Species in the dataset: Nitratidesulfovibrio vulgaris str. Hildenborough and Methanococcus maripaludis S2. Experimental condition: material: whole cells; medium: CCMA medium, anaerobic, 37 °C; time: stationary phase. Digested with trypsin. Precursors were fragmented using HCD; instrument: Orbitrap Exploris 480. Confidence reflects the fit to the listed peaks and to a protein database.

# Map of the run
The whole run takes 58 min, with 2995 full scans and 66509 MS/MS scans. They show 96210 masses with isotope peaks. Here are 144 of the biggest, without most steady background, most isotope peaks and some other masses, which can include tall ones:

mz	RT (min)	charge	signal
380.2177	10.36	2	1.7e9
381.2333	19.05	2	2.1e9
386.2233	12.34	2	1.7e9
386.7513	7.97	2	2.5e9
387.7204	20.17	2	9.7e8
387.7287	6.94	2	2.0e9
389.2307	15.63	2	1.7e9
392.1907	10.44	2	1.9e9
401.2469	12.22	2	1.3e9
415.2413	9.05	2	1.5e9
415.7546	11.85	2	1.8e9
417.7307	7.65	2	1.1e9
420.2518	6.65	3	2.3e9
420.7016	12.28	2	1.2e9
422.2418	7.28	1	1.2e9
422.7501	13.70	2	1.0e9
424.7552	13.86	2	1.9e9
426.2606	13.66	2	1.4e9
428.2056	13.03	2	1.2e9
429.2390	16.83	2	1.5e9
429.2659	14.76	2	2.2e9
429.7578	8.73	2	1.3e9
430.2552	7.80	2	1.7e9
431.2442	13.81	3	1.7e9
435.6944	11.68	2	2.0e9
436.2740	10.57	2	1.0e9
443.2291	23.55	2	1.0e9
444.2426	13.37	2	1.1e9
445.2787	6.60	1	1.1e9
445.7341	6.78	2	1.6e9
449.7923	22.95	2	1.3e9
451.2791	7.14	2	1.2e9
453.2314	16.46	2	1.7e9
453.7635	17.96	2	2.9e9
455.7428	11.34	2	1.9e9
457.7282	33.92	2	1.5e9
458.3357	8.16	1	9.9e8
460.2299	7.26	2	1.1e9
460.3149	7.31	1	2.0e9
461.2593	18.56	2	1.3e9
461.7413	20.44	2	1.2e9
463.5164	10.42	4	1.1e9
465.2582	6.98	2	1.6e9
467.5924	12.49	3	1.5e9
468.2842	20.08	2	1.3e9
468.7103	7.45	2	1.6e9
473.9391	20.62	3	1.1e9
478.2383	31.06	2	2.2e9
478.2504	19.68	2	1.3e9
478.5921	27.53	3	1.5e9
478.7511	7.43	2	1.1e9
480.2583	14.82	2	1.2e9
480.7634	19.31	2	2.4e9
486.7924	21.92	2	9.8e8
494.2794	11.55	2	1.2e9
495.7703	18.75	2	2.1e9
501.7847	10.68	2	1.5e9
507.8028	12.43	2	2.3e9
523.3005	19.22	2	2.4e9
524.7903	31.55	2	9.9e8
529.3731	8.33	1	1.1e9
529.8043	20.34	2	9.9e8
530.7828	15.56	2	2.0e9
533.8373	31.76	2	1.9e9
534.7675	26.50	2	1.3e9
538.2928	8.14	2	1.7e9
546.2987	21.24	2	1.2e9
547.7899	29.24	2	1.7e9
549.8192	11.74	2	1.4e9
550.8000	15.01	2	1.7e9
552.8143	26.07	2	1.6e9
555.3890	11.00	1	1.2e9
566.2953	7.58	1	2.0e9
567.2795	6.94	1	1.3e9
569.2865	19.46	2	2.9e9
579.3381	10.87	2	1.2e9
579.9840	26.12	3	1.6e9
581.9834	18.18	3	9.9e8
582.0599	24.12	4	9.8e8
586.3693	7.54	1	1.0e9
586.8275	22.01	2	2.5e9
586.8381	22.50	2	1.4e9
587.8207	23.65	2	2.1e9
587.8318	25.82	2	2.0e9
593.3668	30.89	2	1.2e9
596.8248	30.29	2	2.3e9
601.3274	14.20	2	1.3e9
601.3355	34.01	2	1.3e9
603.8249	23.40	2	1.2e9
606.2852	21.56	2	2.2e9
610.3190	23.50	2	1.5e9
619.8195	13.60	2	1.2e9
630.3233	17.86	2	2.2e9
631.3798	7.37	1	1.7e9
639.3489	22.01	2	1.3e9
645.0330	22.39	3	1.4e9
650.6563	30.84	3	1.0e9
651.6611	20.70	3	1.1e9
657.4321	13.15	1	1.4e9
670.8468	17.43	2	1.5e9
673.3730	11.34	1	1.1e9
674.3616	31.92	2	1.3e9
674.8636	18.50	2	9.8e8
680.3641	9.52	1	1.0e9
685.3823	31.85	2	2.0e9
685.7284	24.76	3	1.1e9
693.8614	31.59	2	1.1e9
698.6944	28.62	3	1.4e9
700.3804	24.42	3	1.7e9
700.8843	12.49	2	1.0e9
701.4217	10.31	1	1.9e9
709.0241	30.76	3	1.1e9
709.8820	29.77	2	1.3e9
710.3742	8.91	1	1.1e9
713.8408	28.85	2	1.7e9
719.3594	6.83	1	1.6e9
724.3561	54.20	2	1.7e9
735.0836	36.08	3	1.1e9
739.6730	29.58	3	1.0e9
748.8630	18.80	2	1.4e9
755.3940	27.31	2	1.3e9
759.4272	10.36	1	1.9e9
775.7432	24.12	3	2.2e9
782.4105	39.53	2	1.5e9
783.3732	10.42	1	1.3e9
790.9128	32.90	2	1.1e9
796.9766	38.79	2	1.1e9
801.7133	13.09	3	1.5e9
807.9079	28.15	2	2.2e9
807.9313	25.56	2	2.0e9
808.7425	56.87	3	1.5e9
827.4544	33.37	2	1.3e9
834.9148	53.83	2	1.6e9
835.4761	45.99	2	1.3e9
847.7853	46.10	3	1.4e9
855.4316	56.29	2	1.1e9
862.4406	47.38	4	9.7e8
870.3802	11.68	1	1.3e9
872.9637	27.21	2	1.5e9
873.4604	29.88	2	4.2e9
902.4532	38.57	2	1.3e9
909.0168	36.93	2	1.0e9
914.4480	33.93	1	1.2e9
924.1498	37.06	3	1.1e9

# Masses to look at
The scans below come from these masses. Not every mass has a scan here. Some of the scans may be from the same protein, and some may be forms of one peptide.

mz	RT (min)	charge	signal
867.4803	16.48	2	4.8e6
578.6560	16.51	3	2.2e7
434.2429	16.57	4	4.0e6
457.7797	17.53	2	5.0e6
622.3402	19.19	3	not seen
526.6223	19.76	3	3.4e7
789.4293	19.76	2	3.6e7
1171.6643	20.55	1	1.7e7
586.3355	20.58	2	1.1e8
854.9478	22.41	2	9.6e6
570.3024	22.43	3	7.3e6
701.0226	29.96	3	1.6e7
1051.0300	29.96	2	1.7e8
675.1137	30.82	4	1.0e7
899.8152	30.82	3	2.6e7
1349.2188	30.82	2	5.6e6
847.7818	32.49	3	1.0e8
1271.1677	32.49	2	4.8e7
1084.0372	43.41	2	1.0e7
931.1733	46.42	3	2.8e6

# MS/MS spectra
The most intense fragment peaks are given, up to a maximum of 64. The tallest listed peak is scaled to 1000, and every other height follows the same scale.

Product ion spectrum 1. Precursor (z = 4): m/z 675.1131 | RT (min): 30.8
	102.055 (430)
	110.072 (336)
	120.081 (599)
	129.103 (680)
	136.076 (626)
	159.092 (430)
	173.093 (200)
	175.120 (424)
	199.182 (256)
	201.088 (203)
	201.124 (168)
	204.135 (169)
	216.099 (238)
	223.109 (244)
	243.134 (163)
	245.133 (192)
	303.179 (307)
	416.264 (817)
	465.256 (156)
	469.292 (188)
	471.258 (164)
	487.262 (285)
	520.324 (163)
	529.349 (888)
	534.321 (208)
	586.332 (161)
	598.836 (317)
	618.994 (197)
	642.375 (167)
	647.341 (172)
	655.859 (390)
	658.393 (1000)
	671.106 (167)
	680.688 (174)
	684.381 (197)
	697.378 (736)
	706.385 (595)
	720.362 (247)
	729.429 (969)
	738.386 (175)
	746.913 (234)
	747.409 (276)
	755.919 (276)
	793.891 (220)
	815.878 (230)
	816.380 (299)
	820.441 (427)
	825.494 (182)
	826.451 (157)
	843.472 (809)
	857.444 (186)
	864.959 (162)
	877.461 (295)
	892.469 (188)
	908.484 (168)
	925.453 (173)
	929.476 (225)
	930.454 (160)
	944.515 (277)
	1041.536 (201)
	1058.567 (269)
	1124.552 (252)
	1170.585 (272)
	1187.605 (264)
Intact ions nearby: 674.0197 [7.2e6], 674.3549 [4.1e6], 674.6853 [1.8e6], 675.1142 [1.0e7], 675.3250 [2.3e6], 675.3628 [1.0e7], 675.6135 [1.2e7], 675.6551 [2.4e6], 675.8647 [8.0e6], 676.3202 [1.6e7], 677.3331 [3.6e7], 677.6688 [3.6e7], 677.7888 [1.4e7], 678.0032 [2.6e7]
Putative peptide: RLQAKLDEIENTVENTNAEIIQR
Estimated confidence: 0.99
Close rivals: n/a
Ions assigned: y1 = 175.12, y2 = 303.18, y3 = 416.26, y4 = 529.35, y5 = 658.39, y6 = 729.43, y7 = 843.47, y8 = 944.52, y9 = 1058.57, y10 = 1187.61, b4 = 469.29, b7 = 825.49, b9²⁺ = 534.32, b10²⁺ = 598.84, b11²⁺ = 655.86, b12²⁺ = 706.39, b12³⁺ = 471.26, b13²⁺ = 755.92, b14²⁺ = 820.44, b15²⁺ = 877.46, b16³⁺ = 618.99, b18³⁺ = 680.69, y7-NH3 = 826.45, y9-NH3 = 1041.54, y10-NH3 = 1170.59, b11-NH3²⁺ = 647.34, b12-H2O²⁺ = 697.38, b13-H2O²⁺ = 746.91, b13-NH3²⁺ = 747.41, internal-AE-CO = 173.09, internal-AE = 201.09, internal-TV = 201.12, internal-NT = 216.10, internal-EI = 243.13, imm. E = 102.06

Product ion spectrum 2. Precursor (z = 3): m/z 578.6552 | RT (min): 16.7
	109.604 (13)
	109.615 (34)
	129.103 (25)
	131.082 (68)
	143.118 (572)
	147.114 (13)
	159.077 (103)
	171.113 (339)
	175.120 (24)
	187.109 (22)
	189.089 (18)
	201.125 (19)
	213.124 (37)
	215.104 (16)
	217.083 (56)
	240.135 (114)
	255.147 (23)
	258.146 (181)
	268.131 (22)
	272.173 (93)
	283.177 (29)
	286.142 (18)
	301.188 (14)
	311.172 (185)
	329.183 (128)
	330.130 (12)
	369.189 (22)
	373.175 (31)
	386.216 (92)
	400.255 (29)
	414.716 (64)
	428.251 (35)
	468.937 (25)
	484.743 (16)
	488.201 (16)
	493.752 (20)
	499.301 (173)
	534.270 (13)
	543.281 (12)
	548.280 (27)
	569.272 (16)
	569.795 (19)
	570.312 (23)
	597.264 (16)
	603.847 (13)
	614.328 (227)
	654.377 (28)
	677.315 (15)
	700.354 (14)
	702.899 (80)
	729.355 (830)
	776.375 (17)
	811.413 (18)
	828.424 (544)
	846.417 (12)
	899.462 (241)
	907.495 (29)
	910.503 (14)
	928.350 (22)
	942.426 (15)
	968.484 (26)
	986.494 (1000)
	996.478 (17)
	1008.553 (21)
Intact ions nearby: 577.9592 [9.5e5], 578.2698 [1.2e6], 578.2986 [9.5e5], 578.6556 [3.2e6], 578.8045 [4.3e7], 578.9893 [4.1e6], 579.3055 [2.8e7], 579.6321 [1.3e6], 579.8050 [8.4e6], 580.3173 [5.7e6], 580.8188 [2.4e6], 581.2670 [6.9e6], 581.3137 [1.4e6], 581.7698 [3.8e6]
Putative peptide: SEIPTVVTPTKDYKR
Estimated confidence: 0.90
Close rivals: n/a
Ions assigned: y1 = 175.12, y7 = 907.50, y8 = 1008.55, y10²⁺ = 603.85, y11²⁺ = 654.38, y12²⁺ = 702.90, y12³⁺ = 468.94, b2 = 217.08, a2 = 189.09

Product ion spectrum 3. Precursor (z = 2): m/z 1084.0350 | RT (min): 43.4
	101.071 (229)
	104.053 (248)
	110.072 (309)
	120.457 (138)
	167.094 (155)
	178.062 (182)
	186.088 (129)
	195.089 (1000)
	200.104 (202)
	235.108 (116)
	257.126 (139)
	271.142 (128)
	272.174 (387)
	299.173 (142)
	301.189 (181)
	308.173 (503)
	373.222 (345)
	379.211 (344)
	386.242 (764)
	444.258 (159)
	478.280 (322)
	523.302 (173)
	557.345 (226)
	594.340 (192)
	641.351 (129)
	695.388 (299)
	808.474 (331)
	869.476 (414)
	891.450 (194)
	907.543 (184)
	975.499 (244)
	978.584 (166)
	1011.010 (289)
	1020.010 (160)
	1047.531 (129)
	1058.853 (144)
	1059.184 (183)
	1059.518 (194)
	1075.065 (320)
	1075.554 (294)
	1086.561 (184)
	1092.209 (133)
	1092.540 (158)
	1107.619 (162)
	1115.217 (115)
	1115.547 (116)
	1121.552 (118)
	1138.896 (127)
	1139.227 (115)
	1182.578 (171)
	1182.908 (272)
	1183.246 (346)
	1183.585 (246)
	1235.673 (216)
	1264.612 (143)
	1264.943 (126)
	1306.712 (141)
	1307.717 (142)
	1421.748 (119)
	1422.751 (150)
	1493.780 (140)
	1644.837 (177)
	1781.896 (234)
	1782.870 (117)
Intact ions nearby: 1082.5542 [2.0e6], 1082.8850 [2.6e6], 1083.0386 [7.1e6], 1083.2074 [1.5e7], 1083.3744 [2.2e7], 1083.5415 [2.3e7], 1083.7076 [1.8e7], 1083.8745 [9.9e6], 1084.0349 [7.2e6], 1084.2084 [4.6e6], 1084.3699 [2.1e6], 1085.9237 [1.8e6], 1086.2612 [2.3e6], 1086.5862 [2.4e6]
Putative peptide: no confident match

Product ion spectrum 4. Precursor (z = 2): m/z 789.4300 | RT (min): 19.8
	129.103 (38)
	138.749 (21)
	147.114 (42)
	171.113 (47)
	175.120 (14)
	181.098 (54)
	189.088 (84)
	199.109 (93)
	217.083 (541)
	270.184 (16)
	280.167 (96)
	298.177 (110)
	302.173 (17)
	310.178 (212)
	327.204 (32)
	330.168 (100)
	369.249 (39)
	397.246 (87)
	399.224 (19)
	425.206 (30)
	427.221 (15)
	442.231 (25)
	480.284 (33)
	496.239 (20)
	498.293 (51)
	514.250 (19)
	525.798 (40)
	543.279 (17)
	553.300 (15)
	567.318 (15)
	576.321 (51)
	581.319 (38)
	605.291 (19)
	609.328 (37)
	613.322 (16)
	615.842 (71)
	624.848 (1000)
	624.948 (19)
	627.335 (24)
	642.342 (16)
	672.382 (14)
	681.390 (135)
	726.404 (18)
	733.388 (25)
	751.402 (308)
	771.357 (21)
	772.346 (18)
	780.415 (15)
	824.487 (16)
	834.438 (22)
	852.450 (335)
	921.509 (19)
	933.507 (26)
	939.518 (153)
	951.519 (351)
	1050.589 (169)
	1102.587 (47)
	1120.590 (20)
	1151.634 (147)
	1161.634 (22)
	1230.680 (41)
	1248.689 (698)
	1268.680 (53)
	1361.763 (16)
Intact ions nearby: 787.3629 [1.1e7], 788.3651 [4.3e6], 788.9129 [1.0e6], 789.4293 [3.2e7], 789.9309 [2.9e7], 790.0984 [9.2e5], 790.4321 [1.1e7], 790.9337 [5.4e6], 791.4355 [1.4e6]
Against scan 2, this peptide measures about 156.10 Da lighter. Recurring here: scan 2's b2. Shifted by that mass, divided by the ion's charge: that scan's y7 to 751.40 (y6 here), y8 to 852.45 (y7 here), y10²⁺ to 525.80 (y9²⁺ here), y11²⁺ to 576.32 (y10²⁺ here), y12²⁺ to 624.85 (y11²⁺ here).
Putative peptide: SEIPTVVTPTKDYK
Estimated confidence: 0.99
Close rivals: n/a
Ions assigned: y1 = 147.11, y2 = 310.18, y3 = 425.21, y4 = 553.30, y6 = 751.40, y7 = 852.45, y8 = 951.52, y9 = 1050.59, y9²⁺ = 525.80, y10 = 1151.63, y10²⁺ = 576.32, y11 = 1248.69, y11²⁺ = 624.85, y12 = 1361.76, y12²⁺ = 681.39, b2 = 217.08, b3 = 330.17, b4 = 427.22, b6 = 627.34, b7 = 726.40, b12 = 1268.68, y1-H2O = 129.10, y6-H2O = 733.39, y7-H2O = 834.44, y8-H2O = 933.51, y10-H2O²⁺ = 567.32, y11-H2O = 1230.68, y11-H2O²⁺ = 615.84, y12-H2O²⁺ = 672.38, b6-H2O = 609.33, a2 = 189.09, a3 = 302.17, a4 = 399.22, internal-PT-CO = 171.11, internal-PT-H2O = 181.10, internal-PT = 199.11, internal-PTV-H2O = 280.17, internal-PTV = 298.18, internal-PTK = 327.20, internal-PTVV = 397.25, internal-PTKD = 442.23, internal-PTVVT = 498.29

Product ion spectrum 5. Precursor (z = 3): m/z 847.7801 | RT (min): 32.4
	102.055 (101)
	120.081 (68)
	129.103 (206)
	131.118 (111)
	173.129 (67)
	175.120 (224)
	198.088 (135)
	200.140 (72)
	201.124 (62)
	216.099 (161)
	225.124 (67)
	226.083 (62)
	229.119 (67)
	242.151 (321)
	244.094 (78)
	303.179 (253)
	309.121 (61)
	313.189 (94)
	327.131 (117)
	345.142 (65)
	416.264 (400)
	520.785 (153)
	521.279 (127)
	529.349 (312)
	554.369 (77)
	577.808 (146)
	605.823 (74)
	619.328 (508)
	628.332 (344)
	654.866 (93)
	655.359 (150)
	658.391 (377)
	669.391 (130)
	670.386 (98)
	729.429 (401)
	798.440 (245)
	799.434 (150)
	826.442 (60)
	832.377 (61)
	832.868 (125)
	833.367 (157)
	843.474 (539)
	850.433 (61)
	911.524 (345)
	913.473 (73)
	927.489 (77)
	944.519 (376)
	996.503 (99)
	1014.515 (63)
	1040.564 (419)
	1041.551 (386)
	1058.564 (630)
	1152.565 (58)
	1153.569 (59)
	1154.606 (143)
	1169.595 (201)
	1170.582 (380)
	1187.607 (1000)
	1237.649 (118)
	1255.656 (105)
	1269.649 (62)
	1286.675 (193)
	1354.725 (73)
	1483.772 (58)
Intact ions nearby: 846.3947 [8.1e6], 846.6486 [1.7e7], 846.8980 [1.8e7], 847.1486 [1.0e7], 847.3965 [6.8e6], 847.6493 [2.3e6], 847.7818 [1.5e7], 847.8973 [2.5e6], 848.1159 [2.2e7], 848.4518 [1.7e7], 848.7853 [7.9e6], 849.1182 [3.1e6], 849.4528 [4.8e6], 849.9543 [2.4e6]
Compared with scan 1, this peptide measures about 156.10 Da lighter. Recurring here: that scan's y3, y4, y5, y6, y7, y8, y9 and y10. Shifted by that mass, divided by the ion's charge: that scan's b4 to 313.19 (b3 here), b7 to 669.39 (b6 here), b10²⁺ to 520.79 (b9²⁺ here), b11²⁺ to 577.81 (b10²⁺ here), b12²⁺ to 628.33 (b11²⁺ here).
Putative peptide: LQAKLDEIENTVENTNAEIIQR
Estimated confidence: 0.99
Close rivals: n/a
Ions assigned: y1 = 175.12, y2 = 303.18, y3 = 416.26, y4 = 529.35, y5 = 658.39, y6 = 729.43, y7 = 843.47, y8 = 944.52, y9 = 1058.56, y10 = 1187.61, y11 = 1286.68, b2 = 242.15, b3 = 313.19, b5 = 554.37, b6 = 669.39, b7 = 798.44, b8 = 911.52, b9 = 1040.56, b9²⁺ = 520.79, b10 = 1154.61, b10²⁺ = 577.81, b11 = 1255.66, b11²⁺ = 628.33, b12 = 1354.73, b13 = 1483.77, y7-NH3 = 826.44, y8-NH3 = 927.49, y10-H2O = 1169.60, y10-NH3 = 1170.58, y11-NH3 = 1269.65, b2-NH3 = 225.12, b11-H2O = 1237.65, b11-H2O²⁺ = 619.33, internal-TV-CO = 173.13, internal-NT-H2O = 198.09, internal-AK = 200.14, internal-TV = 201.12, internal-NT = 216.10, internal-EN-H2O = 226.08, internal-LD = 229.12, internal-EN = 244.09, internal-ENT-H2O = 327.13, internal-ENT = 345.14, imm. E = 102.06

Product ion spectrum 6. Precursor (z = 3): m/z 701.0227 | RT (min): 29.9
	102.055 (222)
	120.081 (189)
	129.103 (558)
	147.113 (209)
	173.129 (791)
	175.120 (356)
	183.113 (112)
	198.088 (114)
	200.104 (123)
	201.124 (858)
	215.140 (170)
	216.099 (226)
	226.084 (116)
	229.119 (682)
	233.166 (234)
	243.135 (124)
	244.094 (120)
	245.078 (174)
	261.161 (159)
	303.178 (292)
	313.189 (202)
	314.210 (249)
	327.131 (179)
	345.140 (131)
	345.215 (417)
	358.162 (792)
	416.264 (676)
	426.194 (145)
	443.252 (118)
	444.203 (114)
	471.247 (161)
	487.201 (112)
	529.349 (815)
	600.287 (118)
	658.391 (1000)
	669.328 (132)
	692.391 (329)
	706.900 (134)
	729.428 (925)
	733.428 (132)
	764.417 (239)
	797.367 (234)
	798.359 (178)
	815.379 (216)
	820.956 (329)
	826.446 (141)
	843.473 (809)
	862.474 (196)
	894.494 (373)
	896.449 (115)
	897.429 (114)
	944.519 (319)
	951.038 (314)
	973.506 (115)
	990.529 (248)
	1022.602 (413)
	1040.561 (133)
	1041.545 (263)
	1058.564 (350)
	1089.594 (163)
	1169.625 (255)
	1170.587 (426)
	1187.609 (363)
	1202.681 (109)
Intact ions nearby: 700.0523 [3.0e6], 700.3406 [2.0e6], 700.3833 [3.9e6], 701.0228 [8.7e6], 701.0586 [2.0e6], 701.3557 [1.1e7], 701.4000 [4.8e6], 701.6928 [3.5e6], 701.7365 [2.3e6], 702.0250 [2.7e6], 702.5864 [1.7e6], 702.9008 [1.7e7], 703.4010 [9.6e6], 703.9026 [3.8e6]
Against scan 5, the neutral mass is about 440.27 Da lighter. Recurring here: scan 5's y3, y4, y5, y6, y7, y8, y9 and y10. Shifted by that mass: scan 5's b6 to 229.12 (b2 here), b7 to 358.16 (b3 here), b8 to 471.25 (b4 here), b9 to 600.29 (b5 here), b11 to 815.38 (b7 here).
Putative peptide: LDEIENTVENTNAEIIQR
Estimated confidence: 0.99
Close rivals: n/a
Ions assigned: y1 = 175.12, y2 = 303.18, y3 = 416.26, y4 = 529.35, y5 = 658.39, y6 = 729.43, y7 = 843.47, y8 = 944.52, y9 = 1058.56, y10 = 1187.61, b2 = 229.12, b3 = 358.16, b4 = 471.25, b5 = 600.29, b7 = 815.38, y7-NH3 = 826.45, y9-H2O = 1040.56, y9-NH3 = 1041.55, y10-NH3 = 1170.59, b7-H2O = 797.37, b7-NH3 = 798.36, b8-NH3 = 897.43, a2 = 201.12, a4 = 443.25, internal-NT-H2O = 198.09, internal-EI-CO = 215.14, internal-NT = 216.10, internal-EN-H2O = 226.08, internal-EI = 243.14, internal-EN = 244.09, internal-DE = 245.08, internal-ENT-H2O = 327.13, internal-ENT = 345.14, internal-DEIE = 487.20, imm. E = 102.06

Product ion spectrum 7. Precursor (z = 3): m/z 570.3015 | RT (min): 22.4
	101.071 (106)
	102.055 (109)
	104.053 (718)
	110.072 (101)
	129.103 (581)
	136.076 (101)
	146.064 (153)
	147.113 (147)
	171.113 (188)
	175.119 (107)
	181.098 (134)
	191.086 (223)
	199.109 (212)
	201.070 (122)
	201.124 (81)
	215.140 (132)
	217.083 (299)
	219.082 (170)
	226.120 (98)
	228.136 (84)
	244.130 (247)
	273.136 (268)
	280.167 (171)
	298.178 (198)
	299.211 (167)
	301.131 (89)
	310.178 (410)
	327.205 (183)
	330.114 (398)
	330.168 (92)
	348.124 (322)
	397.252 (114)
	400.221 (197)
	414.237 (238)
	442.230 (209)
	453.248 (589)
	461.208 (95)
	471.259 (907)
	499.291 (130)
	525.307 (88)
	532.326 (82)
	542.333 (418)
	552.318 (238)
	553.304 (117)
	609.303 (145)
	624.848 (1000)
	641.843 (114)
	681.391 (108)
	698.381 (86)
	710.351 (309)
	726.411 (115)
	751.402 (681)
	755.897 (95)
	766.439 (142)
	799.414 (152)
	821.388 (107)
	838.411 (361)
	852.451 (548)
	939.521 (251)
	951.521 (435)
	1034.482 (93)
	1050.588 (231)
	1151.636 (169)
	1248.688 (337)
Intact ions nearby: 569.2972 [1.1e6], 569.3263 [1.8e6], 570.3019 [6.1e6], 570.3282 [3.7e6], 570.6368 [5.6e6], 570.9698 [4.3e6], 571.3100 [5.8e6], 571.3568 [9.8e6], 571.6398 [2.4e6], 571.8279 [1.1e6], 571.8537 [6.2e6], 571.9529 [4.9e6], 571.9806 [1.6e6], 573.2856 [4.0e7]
Against scan 4, the neutral mass is about 131.04 Da heavier. Shared peaks include scan 4's y6, y7, y8, y9, y10, y11, y11²⁺ and y12²⁺. Moved by the same mass: that scan's b2 to 348.12 (b3 here), b3 to 461.21 (b4 here).
Putative peptide: MSEIPTVVTPTKDYK
Estimated confidence: 0.99
Close rivals: n/a
Ions assigned: y1 = 147.11, y2 = 310.18, y4 = 553.30, y6 = 751.40, y7 = 852.45, y8 = 951.52, y9 = 1050.59, y10 = 1151.64, y11 = 1248.69, y11²⁺ = 624.85, y12²⁺ = 681.39, b2 = 219.08, b3 = 348.12, b4 = 461.21, y1-H2O = 129.10, b2-H2O = 201.07, b3-H2O = 330.11, a2 = 191.09, internal-PT-CO = 171.11, internal-PT-H2O = 181.10, internal-PT = 199.11, internal-TV = 201.12, internal-SE = 217.08, internal-KD = 244.13, internal-PTV-H2O = 280.17, internal-PTV = 298.18, internal-PTK = 327.21, internal-SEI = 330.17, internal-PTKD = 442.23, imm. E = 102.06, imm. M = 104.05, imm. Y = 136.08

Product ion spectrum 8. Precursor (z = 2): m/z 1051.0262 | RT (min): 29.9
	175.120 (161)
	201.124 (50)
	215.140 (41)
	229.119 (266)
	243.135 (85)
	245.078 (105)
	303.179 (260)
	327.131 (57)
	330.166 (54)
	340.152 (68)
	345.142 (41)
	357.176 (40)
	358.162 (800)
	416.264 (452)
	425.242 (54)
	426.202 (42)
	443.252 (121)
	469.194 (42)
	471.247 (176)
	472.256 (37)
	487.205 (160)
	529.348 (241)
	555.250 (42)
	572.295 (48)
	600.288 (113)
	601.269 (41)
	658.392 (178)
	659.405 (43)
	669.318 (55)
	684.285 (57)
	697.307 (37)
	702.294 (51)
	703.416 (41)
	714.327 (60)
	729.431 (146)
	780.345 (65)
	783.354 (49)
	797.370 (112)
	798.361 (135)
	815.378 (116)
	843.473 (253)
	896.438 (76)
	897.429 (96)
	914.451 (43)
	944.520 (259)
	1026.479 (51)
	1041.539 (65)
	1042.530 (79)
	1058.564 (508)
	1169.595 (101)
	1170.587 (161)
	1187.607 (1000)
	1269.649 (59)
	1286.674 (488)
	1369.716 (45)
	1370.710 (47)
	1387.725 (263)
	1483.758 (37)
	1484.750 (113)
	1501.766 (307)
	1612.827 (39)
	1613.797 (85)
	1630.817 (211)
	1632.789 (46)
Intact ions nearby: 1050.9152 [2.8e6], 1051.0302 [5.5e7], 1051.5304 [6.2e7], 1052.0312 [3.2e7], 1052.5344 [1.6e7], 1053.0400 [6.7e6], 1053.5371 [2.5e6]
The same neutral mass as scan 6, at another charge and at about the same time. Recurring here: scan 6's y3, y4, y5, y6, y7, y8, y9 and y10.
Putative peptide: LDEIENTVENTNAEIIQR
Estimated confidence: 0.99
Close rivals: n/a
Ions assigned: y1 = 175.12, y2 = 303.18, y3 = 416.26, y4 = 529.35, y5 = 658.39, y6 = 729.43, y7 = 843.47, y8 = 944.52, y9 = 1058.56, y10 = 1187.61, y11 = 1286.67, y12 = 1387.73, y13 = 1501.77, y14 = 1630.82, b2 = 229.12, b3 = 358.16, b4 = 471.25, b5 = 600.29, b6 = 714.33, b7 = 815.38, b8 = 914.45, y9-NH3 = 1041.54, y10-H2O = 1169.60, y10-NH3 = 1170.59, y11-NH3 = 1269.65, y12-H2O = 1369.72, y13-H2O = 1483.76, y13-NH3 = 1484.75, y14-NH3 = 1613.80, b3-H2O = 340.15, b6-NH3 = 697.31, b7-H2O = 797.37, b7-NH3 = 798.36, b8-H2O = 896.44, b8-NH3 = 897.43, a2 = 201.12, a3 = 330.17, a4 = 443.25, a5 = 572.30, internal-EI-CO = 215.14, internal-EI = 243.14, internal-DE = 245.08, internal-ENT-H2O = 327.13, internal-ENT = 345.14, internal-IEN = 357.18, internal-DEIE = 487.21, y12-H2O 13C = 1370.71

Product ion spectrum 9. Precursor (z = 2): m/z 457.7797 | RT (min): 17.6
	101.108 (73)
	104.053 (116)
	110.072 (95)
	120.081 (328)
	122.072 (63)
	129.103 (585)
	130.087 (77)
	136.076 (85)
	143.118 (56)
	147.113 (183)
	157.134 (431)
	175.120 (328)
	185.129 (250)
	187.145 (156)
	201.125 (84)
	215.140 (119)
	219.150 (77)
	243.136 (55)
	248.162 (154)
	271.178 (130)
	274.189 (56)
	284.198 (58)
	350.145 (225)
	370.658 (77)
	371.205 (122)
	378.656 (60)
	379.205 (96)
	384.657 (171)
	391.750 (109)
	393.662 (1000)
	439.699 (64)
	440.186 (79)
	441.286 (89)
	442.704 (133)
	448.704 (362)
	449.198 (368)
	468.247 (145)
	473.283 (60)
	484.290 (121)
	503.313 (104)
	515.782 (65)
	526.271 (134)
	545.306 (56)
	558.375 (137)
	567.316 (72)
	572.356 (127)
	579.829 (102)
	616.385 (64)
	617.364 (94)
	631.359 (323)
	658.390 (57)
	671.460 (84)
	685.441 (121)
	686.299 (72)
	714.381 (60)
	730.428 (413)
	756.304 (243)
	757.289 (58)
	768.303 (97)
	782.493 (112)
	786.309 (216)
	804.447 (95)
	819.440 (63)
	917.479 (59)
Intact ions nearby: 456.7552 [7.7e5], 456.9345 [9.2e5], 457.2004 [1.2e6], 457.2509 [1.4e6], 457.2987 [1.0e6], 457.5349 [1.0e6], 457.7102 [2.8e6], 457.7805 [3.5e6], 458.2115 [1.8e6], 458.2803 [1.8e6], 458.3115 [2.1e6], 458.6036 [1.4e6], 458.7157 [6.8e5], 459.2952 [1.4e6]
Putative peptide: AIVFISHK
Estimated confidence: 0.99
Close rivals: n/a
Ions assigned: y1 = 147.11, y3 = 371.21, y4 = 484.29, y5 = 631.36, y6 = 730.43, b2 = 185.13, b3 = 284.20, y1-H2O = 129.10, y1-NH3 = 130.09, a2 = 157.13, imm. K = 101.11, imm. H = 110.07, imm. F = 120.08

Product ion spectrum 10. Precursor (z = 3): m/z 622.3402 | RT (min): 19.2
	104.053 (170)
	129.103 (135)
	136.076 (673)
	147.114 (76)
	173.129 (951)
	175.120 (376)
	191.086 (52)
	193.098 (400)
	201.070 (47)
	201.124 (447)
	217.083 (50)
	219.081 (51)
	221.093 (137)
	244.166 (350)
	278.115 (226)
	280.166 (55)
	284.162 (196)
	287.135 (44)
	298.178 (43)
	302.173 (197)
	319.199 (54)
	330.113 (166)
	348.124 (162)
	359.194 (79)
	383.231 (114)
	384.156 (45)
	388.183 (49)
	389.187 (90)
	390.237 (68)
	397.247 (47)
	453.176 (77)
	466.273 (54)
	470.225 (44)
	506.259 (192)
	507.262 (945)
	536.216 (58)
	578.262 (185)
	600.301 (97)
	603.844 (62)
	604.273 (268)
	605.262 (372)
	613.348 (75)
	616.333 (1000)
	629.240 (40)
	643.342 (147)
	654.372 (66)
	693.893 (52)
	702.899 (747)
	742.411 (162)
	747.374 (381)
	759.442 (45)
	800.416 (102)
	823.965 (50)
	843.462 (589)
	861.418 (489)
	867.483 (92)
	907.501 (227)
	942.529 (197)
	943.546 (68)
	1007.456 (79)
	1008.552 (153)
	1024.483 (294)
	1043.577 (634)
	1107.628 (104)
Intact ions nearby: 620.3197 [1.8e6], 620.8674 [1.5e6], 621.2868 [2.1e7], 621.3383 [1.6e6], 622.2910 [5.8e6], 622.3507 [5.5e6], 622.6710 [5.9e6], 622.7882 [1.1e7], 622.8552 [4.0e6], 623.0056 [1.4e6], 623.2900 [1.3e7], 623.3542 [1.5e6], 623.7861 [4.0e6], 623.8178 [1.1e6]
Compared with scan 2, the neutral mass is about 131.05 Da heavier. The peaks in common include scan 2's y1, y7, y8, y10²⁺, y11²⁺ and y12²⁺.
Putative peptide: MSEIPTVVTPTKDYKR
Estimated confidence: 0.99
Close rivals: n/a
Ions assigned: y1 = 175.12, y7 = 907.50, y8 = 1008.55, y9 = 1107.63, y10²⁺ = 603.84, y11²⁺ = 654.37, y12²⁺ = 702.90, y13²⁺ = 759.44, y14²⁺ = 823.97, y15²⁺ = 867.48, b2 = 219.08, b3 = 348.12, y12-H2O²⁺ = 693.89, b2-H2O = 201.07, b3-H2O = 330.11, a2 = 191.09, prec-H2O³⁺ = 616.33, internal-PTV-H2O = 280.17, internal-PTV = 298.18, internal-PTVV = 397.25, imm. M = 104.05, imm. Y = 136.08
Likely also present: GYYNMPEATAK (2+, m/z 622.79): y1 = 147.11, b2 = 221.09, y3 = 319.20, b3 = 384.16, y4 = 390.24, b5 = 629.24, y7 = 747.37, y8 = 861.42, y9 = 1024.48

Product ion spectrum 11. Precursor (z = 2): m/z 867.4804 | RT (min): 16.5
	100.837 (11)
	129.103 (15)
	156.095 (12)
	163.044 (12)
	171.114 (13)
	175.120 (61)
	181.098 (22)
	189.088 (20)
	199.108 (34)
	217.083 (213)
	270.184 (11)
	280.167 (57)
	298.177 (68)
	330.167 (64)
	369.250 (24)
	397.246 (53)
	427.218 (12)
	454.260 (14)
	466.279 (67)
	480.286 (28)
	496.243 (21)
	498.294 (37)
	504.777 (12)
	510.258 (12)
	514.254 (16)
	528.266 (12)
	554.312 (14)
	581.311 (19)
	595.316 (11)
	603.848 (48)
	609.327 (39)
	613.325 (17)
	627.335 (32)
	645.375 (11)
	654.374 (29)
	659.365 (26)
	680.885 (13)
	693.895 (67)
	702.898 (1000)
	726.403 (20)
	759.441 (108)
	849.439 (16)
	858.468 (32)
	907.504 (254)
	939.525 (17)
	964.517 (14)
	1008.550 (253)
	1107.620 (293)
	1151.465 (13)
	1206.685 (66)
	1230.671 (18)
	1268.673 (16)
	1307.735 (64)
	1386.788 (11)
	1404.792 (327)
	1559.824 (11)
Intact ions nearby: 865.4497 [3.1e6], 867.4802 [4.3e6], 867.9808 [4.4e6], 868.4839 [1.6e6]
Same neutral mass as scan 2, at another charge and at about the same time. The peaks in common include scan 2's b2, y1, y7, y8, y10²⁺, y11²⁺ and y12²⁺.
Putative peptide: SEIPTVVTPTKDYKR
Estimated confidence: 0.99
Close rivals: n/a
Ions assigned: y1 = 175.12, y3 = 466.28, y4 = 581.31, y7 = 907.50, y7²⁺ = 454.26, y8 = 1008.55, y8²⁺ = 504.78, y9 = 1107.62, y9²⁺ = 554.31, y10 = 1206.69, y10²⁺ = 603.85, y11 = 1307.74, y11²⁺ = 654.37, y12 = 1404.79, y12²⁺ = 702.90, y13²⁺ = 759.44, b2 = 217.08, b3 = 330.17, b4 = 427.22, b5 = 528.27, b6 = 627.34, b7 = 726.40, b12 = 1268.67, b14 = 1559.82, y11-H2O²⁺ = 645.38, y12-H2O = 1386.79, y12-H2O²⁺ = 693.90, b5-H2O = 510.26, b6-H2O = 609.33, a2 = 189.09, prec-H2O²⁺ = 858.47, internal-PT-CO = 171.11, internal-PT-H2O = 181.10, internal-PT = 199.11, internal-PTV-H2O = 280.17, internal-PTV = 298.18, internal-PTVV = 397.25, internal-PTVVT = 498.29

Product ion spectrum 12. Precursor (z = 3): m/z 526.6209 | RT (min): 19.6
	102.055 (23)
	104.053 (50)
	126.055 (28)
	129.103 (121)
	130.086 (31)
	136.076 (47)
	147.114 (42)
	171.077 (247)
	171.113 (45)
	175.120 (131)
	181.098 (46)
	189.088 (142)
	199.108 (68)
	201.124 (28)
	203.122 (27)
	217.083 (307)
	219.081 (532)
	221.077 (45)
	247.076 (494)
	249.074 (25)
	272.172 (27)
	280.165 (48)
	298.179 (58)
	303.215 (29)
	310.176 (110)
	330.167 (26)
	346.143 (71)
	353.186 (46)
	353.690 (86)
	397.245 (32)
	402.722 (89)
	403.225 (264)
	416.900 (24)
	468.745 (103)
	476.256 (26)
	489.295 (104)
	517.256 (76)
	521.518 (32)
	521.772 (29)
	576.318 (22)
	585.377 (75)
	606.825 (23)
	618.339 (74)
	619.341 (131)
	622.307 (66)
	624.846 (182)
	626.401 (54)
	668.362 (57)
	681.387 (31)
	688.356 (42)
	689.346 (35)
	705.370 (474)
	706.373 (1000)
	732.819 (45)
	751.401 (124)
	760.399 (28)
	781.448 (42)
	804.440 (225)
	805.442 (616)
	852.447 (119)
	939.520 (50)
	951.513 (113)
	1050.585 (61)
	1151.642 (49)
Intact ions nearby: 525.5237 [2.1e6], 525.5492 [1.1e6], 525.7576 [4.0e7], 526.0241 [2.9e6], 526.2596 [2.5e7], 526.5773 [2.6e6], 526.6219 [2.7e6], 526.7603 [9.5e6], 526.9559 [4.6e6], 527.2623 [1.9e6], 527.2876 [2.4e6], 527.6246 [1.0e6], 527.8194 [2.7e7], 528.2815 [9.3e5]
Same neutral mass as scan 4, at another charge and at about the same time. The peaks in common include scan 4's y6, y7, y8, y9, y10, y10²⁺, y11²⁺ and y12²⁺.
Putative peptide: SEIPTVVTPTKDYK
Estimated confidence: 0.99
Close rivals: n/a
Ions assigned: y1 = 147.11, y2 = 310.18, y6 = 751.40, y7 = 852.45, y8 = 951.51, y8²⁺ = 476.26, y9 = 1050.59, y10 = 1151.64, y10²⁺ = 576.32, y11²⁺ = 624.85, y11³⁺ = 416.90, y12²⁺ = 681.39, b2 = 217.08, b3 = 330.17, y1-H2O = 129.10, y1-NH3 = 130.09, a2 = 189.09, imm. E = 102.06, imm. Y = 136.08
Likely also present: DMVSEWKR (2+, m/z 525.76): y1 = 175.12, b2 = 247.08, y2 = 303.22, b3 = 346.14, y3 = 489.30, y4 = 618.34, y5 = 705.37, y6 = 804.44

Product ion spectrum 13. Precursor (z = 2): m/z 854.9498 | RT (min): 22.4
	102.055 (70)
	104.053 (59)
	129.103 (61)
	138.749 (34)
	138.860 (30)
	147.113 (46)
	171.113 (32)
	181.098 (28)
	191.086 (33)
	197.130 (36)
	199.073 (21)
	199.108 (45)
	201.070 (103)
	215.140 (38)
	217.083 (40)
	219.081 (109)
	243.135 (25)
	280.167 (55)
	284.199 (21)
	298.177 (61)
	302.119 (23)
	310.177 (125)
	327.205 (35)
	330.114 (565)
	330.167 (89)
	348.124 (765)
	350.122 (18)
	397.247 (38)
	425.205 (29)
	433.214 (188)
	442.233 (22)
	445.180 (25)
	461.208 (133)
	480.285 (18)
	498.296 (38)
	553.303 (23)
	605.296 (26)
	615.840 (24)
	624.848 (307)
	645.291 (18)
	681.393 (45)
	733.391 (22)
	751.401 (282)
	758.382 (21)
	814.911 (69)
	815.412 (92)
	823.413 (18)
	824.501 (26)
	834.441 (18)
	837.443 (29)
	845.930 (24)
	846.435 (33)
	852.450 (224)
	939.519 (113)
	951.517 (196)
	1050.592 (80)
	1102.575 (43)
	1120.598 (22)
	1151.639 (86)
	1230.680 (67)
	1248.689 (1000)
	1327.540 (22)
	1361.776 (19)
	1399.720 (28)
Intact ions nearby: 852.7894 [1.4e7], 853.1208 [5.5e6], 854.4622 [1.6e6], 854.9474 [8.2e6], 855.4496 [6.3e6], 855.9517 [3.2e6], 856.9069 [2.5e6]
The same neutral mass as scan 7, in a different charge state and at about the same time. The peaks in common include that scan's y6, y7, y8, y9, y10, y11, y11²⁺ and y12²⁺.
Putative peptide: MSEIPTVVTPTKDYK
Estimated confidence: 0.99
Close rivals: n/a
Ions assigned: y1 = 147.11, y2 = 310.18, y3 = 425.21, y4 = 553.30, y6 = 751.40, y7 = 852.45, y8 = 951.52, y9 = 1050.59, y10 = 1151.64, y11 = 1248.69, y11²⁺ = 624.85, y12 = 1361.78, y12²⁺ = 681.39, b2 = 219.08, b3 = 348.12, b4 = 461.21, b7 = 758.38, b13 = 1399.72, y1-H2O = 129.10, y6-H2O = 733.39, y7-H2O = 834.44, y11-H2O = 1230.68, y11-H2O²⁺ = 615.84, b2-H2O = 201.07, b3-H2O = 330.11, a2 = 191.09, a4 = 433.21, prec-NH3²⁺ = 846.44, internal-PT-CO = 171.11, internal-PT-H2O = 181.10, internal-SE-H2O = 199.07, internal-PT = 199.11, internal-EI-CO = 215.14, internal-SE = 217.08, internal-EI = 243.14, internal-PTV-H2O = 280.17, internal-PTV = 298.18, internal-PTK = 327.21, internal-SEI = 330.17, internal-PTVV = 397.25, internal-PTKD = 442.23, internal-PTVVT = 498.30, internal-PTKDY = 605.30, imm. E = 102.06, imm. M = 104.05

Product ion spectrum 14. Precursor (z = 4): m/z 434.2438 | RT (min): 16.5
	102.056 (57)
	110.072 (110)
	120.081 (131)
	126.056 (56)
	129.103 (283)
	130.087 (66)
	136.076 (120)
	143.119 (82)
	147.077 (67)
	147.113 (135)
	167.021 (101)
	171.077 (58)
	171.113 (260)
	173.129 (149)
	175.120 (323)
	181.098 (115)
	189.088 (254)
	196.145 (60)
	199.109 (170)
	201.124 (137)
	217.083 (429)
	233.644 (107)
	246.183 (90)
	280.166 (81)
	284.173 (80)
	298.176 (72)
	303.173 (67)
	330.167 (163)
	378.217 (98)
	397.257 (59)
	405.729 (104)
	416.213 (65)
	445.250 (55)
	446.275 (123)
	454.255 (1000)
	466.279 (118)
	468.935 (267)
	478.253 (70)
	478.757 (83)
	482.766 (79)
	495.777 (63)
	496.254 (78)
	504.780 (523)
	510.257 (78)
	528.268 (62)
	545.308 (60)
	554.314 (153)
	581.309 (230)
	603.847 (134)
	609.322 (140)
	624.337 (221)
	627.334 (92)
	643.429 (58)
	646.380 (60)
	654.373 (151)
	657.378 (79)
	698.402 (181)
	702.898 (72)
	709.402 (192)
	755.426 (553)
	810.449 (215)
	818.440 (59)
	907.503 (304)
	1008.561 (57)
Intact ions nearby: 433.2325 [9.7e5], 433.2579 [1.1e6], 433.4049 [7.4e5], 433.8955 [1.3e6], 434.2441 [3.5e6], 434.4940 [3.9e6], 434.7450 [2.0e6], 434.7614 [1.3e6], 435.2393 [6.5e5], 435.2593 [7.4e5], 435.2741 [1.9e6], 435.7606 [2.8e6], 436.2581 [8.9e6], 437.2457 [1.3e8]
The same neutral mass as scan 11, at another charge and at about the same time. Shared peaks include that scan's y7, y7²⁺, y8, y8²⁺, y9²⁺, y10²⁺, y11²⁺ and y12²⁺.
Putative peptide: SEIPTVVTPTKDYKR
Estimated confidence: 0.99
Close rivals: n/a
Ions assigned: y1 = 175.12, y3 = 466.28, y3²⁺ = 233.64, y4 = 581.31, y5 = 709.40, y6 = 810.45, y6²⁺ = 405.73, y7 = 907.50, y7²⁺ = 454.26, y7³⁺ = 303.17, y8 = 1008.56, y8²⁺ = 504.78, y9²⁺ = 554.31, y10²⁺ = 603.85, y11²⁺ = 654.37, y12²⁺ = 702.90, y12³⁺ = 468.94, b2 = 217.08, b3 = 330.17, b5 = 528.27, b6 = 627.33, y7-H2O²⁺ = 445.25, y8-H2O²⁺ = 495.78, y9-H2O²⁺ = 545.31, b5-H2O = 510.26, b6-H2O = 609.32, a2 = 189.09, internal-PT-CO = 171.11, internal-TV-CO = 173.13, internal-PT-H2O = 181.10, internal-PT = 199.11, internal-TV = 201.12, internal-PTV-H2O = 280.17, internal-PTV = 298.18, imm. E = 102.06, imm. Y = 136.08

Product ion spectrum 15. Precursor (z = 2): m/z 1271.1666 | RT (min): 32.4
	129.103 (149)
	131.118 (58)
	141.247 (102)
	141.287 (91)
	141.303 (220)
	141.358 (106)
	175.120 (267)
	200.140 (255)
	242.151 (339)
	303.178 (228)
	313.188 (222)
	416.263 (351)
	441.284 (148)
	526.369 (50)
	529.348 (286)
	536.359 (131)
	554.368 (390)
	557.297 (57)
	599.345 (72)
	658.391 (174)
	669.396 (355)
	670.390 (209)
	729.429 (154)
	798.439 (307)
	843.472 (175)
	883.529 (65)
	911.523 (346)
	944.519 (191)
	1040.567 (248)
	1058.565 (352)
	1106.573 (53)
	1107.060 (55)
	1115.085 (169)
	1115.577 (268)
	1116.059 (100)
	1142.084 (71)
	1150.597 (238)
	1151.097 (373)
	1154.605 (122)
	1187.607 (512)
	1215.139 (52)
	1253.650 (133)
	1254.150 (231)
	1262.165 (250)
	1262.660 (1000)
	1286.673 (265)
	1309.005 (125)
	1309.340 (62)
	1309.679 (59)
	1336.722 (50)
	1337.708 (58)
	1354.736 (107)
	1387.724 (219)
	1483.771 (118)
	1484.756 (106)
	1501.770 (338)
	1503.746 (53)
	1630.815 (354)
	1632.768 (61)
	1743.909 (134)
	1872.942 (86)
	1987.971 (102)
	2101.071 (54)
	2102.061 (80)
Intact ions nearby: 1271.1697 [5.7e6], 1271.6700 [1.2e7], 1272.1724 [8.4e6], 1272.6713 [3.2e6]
Same neutral mass as scan 5, in a different charge state and at about the same time. The peaks in common include that scan's y4, y5, y6, y7, y8, y9, y10 and y11.
Putative peptide: LQAKLDEIENTVENTNAEIIQR
Estimated confidence: 0.99
Close rivals: n/a
Ions assigned: y1 = 175.12, y2 = 303.18, y3 = 416.26, y4 = 529.35, y5 = 658.39, y6 = 729.43, y7 = 843.47, y8 = 944.52, y9 = 1058.57, y10 = 1187.61, y11 = 1286.67, y12 = 1387.72, y13 = 1501.77, y14 = 1630.82, y15 = 1743.91, y16 = 1872.94, y17 = 1987.97, y19²⁺ = 1115.09, y20²⁺ = 1150.60, b2 = 242.15, b3 = 313.19, b4 = 441.28, b5 = 554.37, b6 = 669.40, b7 = 798.44, b8 = 911.52, b9 = 1040.57, b10 = 1154.61, b12 = 1354.74, b13 = 1483.77, y19-NH3²⁺ = 1106.57, y20-NH3²⁺ = 1142.08, b5-H2O = 536.36, b12-H2O = 1336.72, b12-NH3 = 1337.71, a8 = 883.53, prec-H2O²⁺ = 1262.17, prec-NH3²⁺ = 1262.66, internal-AK = 200.14, y19²⁺ 13C = 1115.58, y20²⁺ 13C = 1151.10

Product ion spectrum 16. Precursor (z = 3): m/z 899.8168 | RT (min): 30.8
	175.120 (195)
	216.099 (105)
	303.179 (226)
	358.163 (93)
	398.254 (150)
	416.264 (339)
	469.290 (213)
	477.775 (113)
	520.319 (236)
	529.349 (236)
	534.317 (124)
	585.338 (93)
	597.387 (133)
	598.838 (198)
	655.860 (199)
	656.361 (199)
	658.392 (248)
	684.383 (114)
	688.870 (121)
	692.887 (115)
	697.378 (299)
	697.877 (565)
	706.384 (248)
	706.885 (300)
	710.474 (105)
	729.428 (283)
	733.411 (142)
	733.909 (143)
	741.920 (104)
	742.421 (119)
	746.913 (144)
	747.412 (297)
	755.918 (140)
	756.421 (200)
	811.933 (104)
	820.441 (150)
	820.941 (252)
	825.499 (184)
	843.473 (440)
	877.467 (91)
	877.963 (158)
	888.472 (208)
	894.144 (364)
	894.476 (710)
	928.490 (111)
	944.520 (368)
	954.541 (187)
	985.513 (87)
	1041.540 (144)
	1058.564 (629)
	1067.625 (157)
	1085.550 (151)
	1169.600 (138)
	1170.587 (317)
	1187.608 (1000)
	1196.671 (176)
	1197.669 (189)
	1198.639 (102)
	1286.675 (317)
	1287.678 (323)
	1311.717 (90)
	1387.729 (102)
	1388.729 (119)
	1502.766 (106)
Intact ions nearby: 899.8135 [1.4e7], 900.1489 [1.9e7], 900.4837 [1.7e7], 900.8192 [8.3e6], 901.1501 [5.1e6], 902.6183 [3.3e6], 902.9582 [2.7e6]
The same neutral mass as scan 1, in a different charge state and at about the same time. Recurring here: that scan's y3, y4, y5, y6, y7, y8, y9 and y10.
Putative peptide: RLQAKLDEIENTVENTNAEIIQR
Estimated confidence: 0.99
Close rivals: n/a
Ions assigned: y1 = 175.12, y2 = 303.18, y3 = 416.26, y4 = 529.35, y5 = 658.39, y6 = 729.43, y7 = 843.47, y8 = 944.52, y9 = 1058.56, y10 = 1187.61, y11 = 1286.68, y12 = 1387.73, b3 = 398.25, b4 = 469.29, b5 = 597.39, b6 = 710.47, b7 = 825.50, b8 = 954.54, b8²⁺ = 477.78, b9 = 1067.63, b9²⁺ = 534.32, b10 = 1196.67, b10²⁺ = 598.84, b11²⁺ = 655.86, b12²⁺ = 706.38, b13²⁺ = 755.92, b14²⁺ = 820.44, b15²⁺ = 877.47, y9-NH3 = 1041.54, y10-H2O = 1169.60, y10-NH3 = 1170.59, b12-H2O²⁺ = 697.38, b12-NH3²⁺ = 697.88, b13-H2O²⁺ = 746.91, b13-NH3²⁺ = 747.41, b14-NH3²⁺ = 811.93, prec-NH3³⁺ = 894.14, internal-NT = 216.10, internal-LDE = 358.16, b11²⁺ 13C = 656.36, b12²⁺ 13C = 706.89, b13²⁺ 13C = 756.42, b14²⁺ 13C = 820.94, b15²⁺ 13C = 877.96, prec-NH3³⁺ 13C = 894.48, b10 13C = 1197.67, y11 13C = 1287.68, y12 13C = 1388.73

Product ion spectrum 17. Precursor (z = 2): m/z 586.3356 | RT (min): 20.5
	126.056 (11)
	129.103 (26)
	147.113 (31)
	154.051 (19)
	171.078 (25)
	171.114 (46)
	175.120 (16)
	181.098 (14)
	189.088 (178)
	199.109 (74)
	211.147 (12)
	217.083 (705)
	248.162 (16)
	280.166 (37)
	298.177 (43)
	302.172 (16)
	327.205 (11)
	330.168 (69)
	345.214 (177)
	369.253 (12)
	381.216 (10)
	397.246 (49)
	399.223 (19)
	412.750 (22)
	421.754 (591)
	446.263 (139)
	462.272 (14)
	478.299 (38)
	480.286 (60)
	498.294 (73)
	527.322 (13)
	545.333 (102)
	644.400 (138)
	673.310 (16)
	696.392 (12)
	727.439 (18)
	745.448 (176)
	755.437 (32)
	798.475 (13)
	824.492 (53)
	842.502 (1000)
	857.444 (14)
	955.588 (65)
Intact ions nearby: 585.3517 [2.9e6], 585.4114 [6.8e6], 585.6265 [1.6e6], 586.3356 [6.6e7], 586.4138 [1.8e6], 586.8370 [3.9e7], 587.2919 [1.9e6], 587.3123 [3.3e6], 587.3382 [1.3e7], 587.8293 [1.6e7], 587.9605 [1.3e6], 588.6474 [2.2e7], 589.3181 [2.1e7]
Relative to scan 12, this peptide measures about 406.18 Da lighter. The peaks in common include scan 12's b2, b3 and y1. Moved by the same mass: scan 12's y6 to 345.21 (y3 here), y7 to 446.26 (y4 here), y8 to 545.33 (y5 here), y9 to 644.40 (y6 here), y10 to 745.45 (y7 here).
Putative peptide: SEIPTVVTPTK
Estimated confidence: 0.99
Close rivals: n/a
Ions assigned: y1 = 147.11, y2 = 248.16, y3 = 345.21, y4 = 446.26, y5 = 545.33, y6 = 644.40, y7 = 745.45, y8 = 842.50, y8²⁺ = 421.75, y9 = 955.59, y9²⁺ = 478.30, b2 = 217.08, b3 = 330.17, y1-H2O = 129.10, y3-H2O = 327.21, y5-H2O = 527.32, y7-H2O = 727.44, y8-H2O = 824.49, y8-H2O²⁺ = 412.75, a2 = 189.09, a3 = 302.17, internal-PT-CO = 171.11, internal-PT-H2O = 181.10, internal-PT = 199.11, internal-IP = 211.15, internal-PTV-H2O = 280.17, internal-PTV = 298.18, internal-PTVV = 397.25, internal-VTPT = 399.22, internal-PTVVT = 498.29

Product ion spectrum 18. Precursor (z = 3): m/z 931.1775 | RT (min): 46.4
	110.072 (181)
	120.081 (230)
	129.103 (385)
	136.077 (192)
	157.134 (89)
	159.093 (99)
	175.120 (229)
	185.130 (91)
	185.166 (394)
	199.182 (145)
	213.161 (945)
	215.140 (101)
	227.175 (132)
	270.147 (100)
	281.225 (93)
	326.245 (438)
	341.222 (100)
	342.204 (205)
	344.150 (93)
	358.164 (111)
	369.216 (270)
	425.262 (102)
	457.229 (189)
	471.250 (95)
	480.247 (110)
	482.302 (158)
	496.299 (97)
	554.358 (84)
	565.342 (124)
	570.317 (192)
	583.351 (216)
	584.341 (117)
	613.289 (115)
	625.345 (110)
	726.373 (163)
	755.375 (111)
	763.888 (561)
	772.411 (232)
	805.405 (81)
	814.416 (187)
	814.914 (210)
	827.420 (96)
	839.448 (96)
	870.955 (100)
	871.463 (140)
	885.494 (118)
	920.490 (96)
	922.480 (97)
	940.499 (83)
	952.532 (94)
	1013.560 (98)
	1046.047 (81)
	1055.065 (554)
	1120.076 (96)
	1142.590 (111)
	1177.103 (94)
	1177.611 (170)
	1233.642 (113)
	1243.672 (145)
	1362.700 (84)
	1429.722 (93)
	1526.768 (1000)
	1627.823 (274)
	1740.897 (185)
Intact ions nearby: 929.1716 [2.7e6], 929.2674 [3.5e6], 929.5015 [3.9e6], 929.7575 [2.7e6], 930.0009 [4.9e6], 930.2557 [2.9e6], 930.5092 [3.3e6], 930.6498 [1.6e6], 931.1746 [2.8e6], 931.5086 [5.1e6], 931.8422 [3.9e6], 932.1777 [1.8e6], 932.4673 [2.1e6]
Putative peptide: VLILDEPTAVLTPGETEQLFEALHR
Estimated confidence: 0.99
Close rivals: n/a
Ions assigned: y1 = 175.12, y3 = 425.26, y4 = 496.30, y5 = 625.35, y6 = 772.41, y7 = 885.49, y8 = 1013.56, y9 = 1142.59, y10 = 1243.67, y12 = 1429.72, y13 = 1526.77, y13²⁺ = 763.89, y14 = 1627.82, y14²⁺ = 814.42, y15 = 1740.90, y15²⁺ = 870.96, y16²⁺ = 920.49, y19²⁺ = 1055.07, y21²⁺ = 1177.10, y22²⁺ = 1233.64, b2 = 213.16, b3 = 326.25, b5 = 554.36, b9 = 952.53, y6-NH3 = 755.38, y14-H2O²⁺ = 805.41, y19-H2O²⁺ = 1046.05, a2 = 185.17, internal-AL-CO = 157.13, internal-AL = 185.13, internal-LI-CO = 199.18, internal-LT = 215.14, internal-LI = 227.18, internal-PTA = 270.15, internal-ILD = 342.20, internal-LDE = 358.16, internal-PTAV = 369.22, internal-ILDE = 471.25, internal-PTAVL = 482.30, internal-PTAVLT = 583.35, imm. H = 110.07, imm. F = 120.08, y14²⁺ 13C = 814.91, y15²⁺ 13C = 871.46, y21²⁺ 13C = 1177.61

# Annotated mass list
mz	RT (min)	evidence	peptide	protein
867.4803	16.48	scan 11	SEIPTVVTPTKDYKR	mtrG
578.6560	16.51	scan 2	SEIPTVVTPTKDYKR	mtrG
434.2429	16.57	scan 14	SEIPTVVTPTKDYKR	mtrG
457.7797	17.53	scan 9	AIVFISHK	Branched chain amino acid ABC transporter, ATP-binding protein (Q72D59)
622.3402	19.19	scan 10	MSEIPTVVTPTKDYKR	mtrG
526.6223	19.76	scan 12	SEIPTVVTPTKDYK	mtrG
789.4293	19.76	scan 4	SEIPTVVTPTKDYK	mtrG
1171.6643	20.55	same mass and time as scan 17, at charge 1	SEIPTVVTPTK	mtrG
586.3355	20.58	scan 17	SEIPTVVTPTK	mtrG
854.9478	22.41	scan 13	MSEIPTVVTPTKDYK	mtrG
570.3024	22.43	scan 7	MSEIPTVVTPTKDYK	mtrG
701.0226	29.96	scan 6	LDEIENTVENTNAEIIQR	mtrG
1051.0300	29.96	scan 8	LDEIENTVENTNAEIIQR	mtrG
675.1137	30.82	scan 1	RLQAKLDEIENTVENTNAEIIQR	mtrG
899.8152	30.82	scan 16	RLQAKLDEIENTVENTNAEIIQR	mtrG
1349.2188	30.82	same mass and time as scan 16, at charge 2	RLQAKLDEIENTVENTNAEIIQR	mtrG
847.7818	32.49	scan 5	LQAKLDEIENTVENTNAEIIQR	mtrG
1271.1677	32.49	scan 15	LQAKLDEIENTVENTNAEIIQR	mtrG
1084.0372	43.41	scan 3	not assigned	-
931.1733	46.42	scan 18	VLILDEPTAVLTPGETEQLFEALHR	Branched chain amino acid ABC transporter, ATP-binding protein (Q72D59)

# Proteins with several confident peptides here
- Scans 1, 2, 4, 5, 6, 7, 8, 10, 11, 12, 13, 14, 15, 16 and 17: 8 peptides of Tetrahydromethanopterin S-methyltransferase subunit G (mtrG, Q6LWY8, Methanococcus maripaludis). These scans cover residues 1-38 of its 74 residues.
- Scans 9 and 18: 2 peptides of Branched chain amino acid ABC transporter, ATP-binding protein (DVU_1070, Q72D59, Nitratidesulfovibrio vulgaris). These scans cover residues 155-179 and 186-193 of its 491 residues.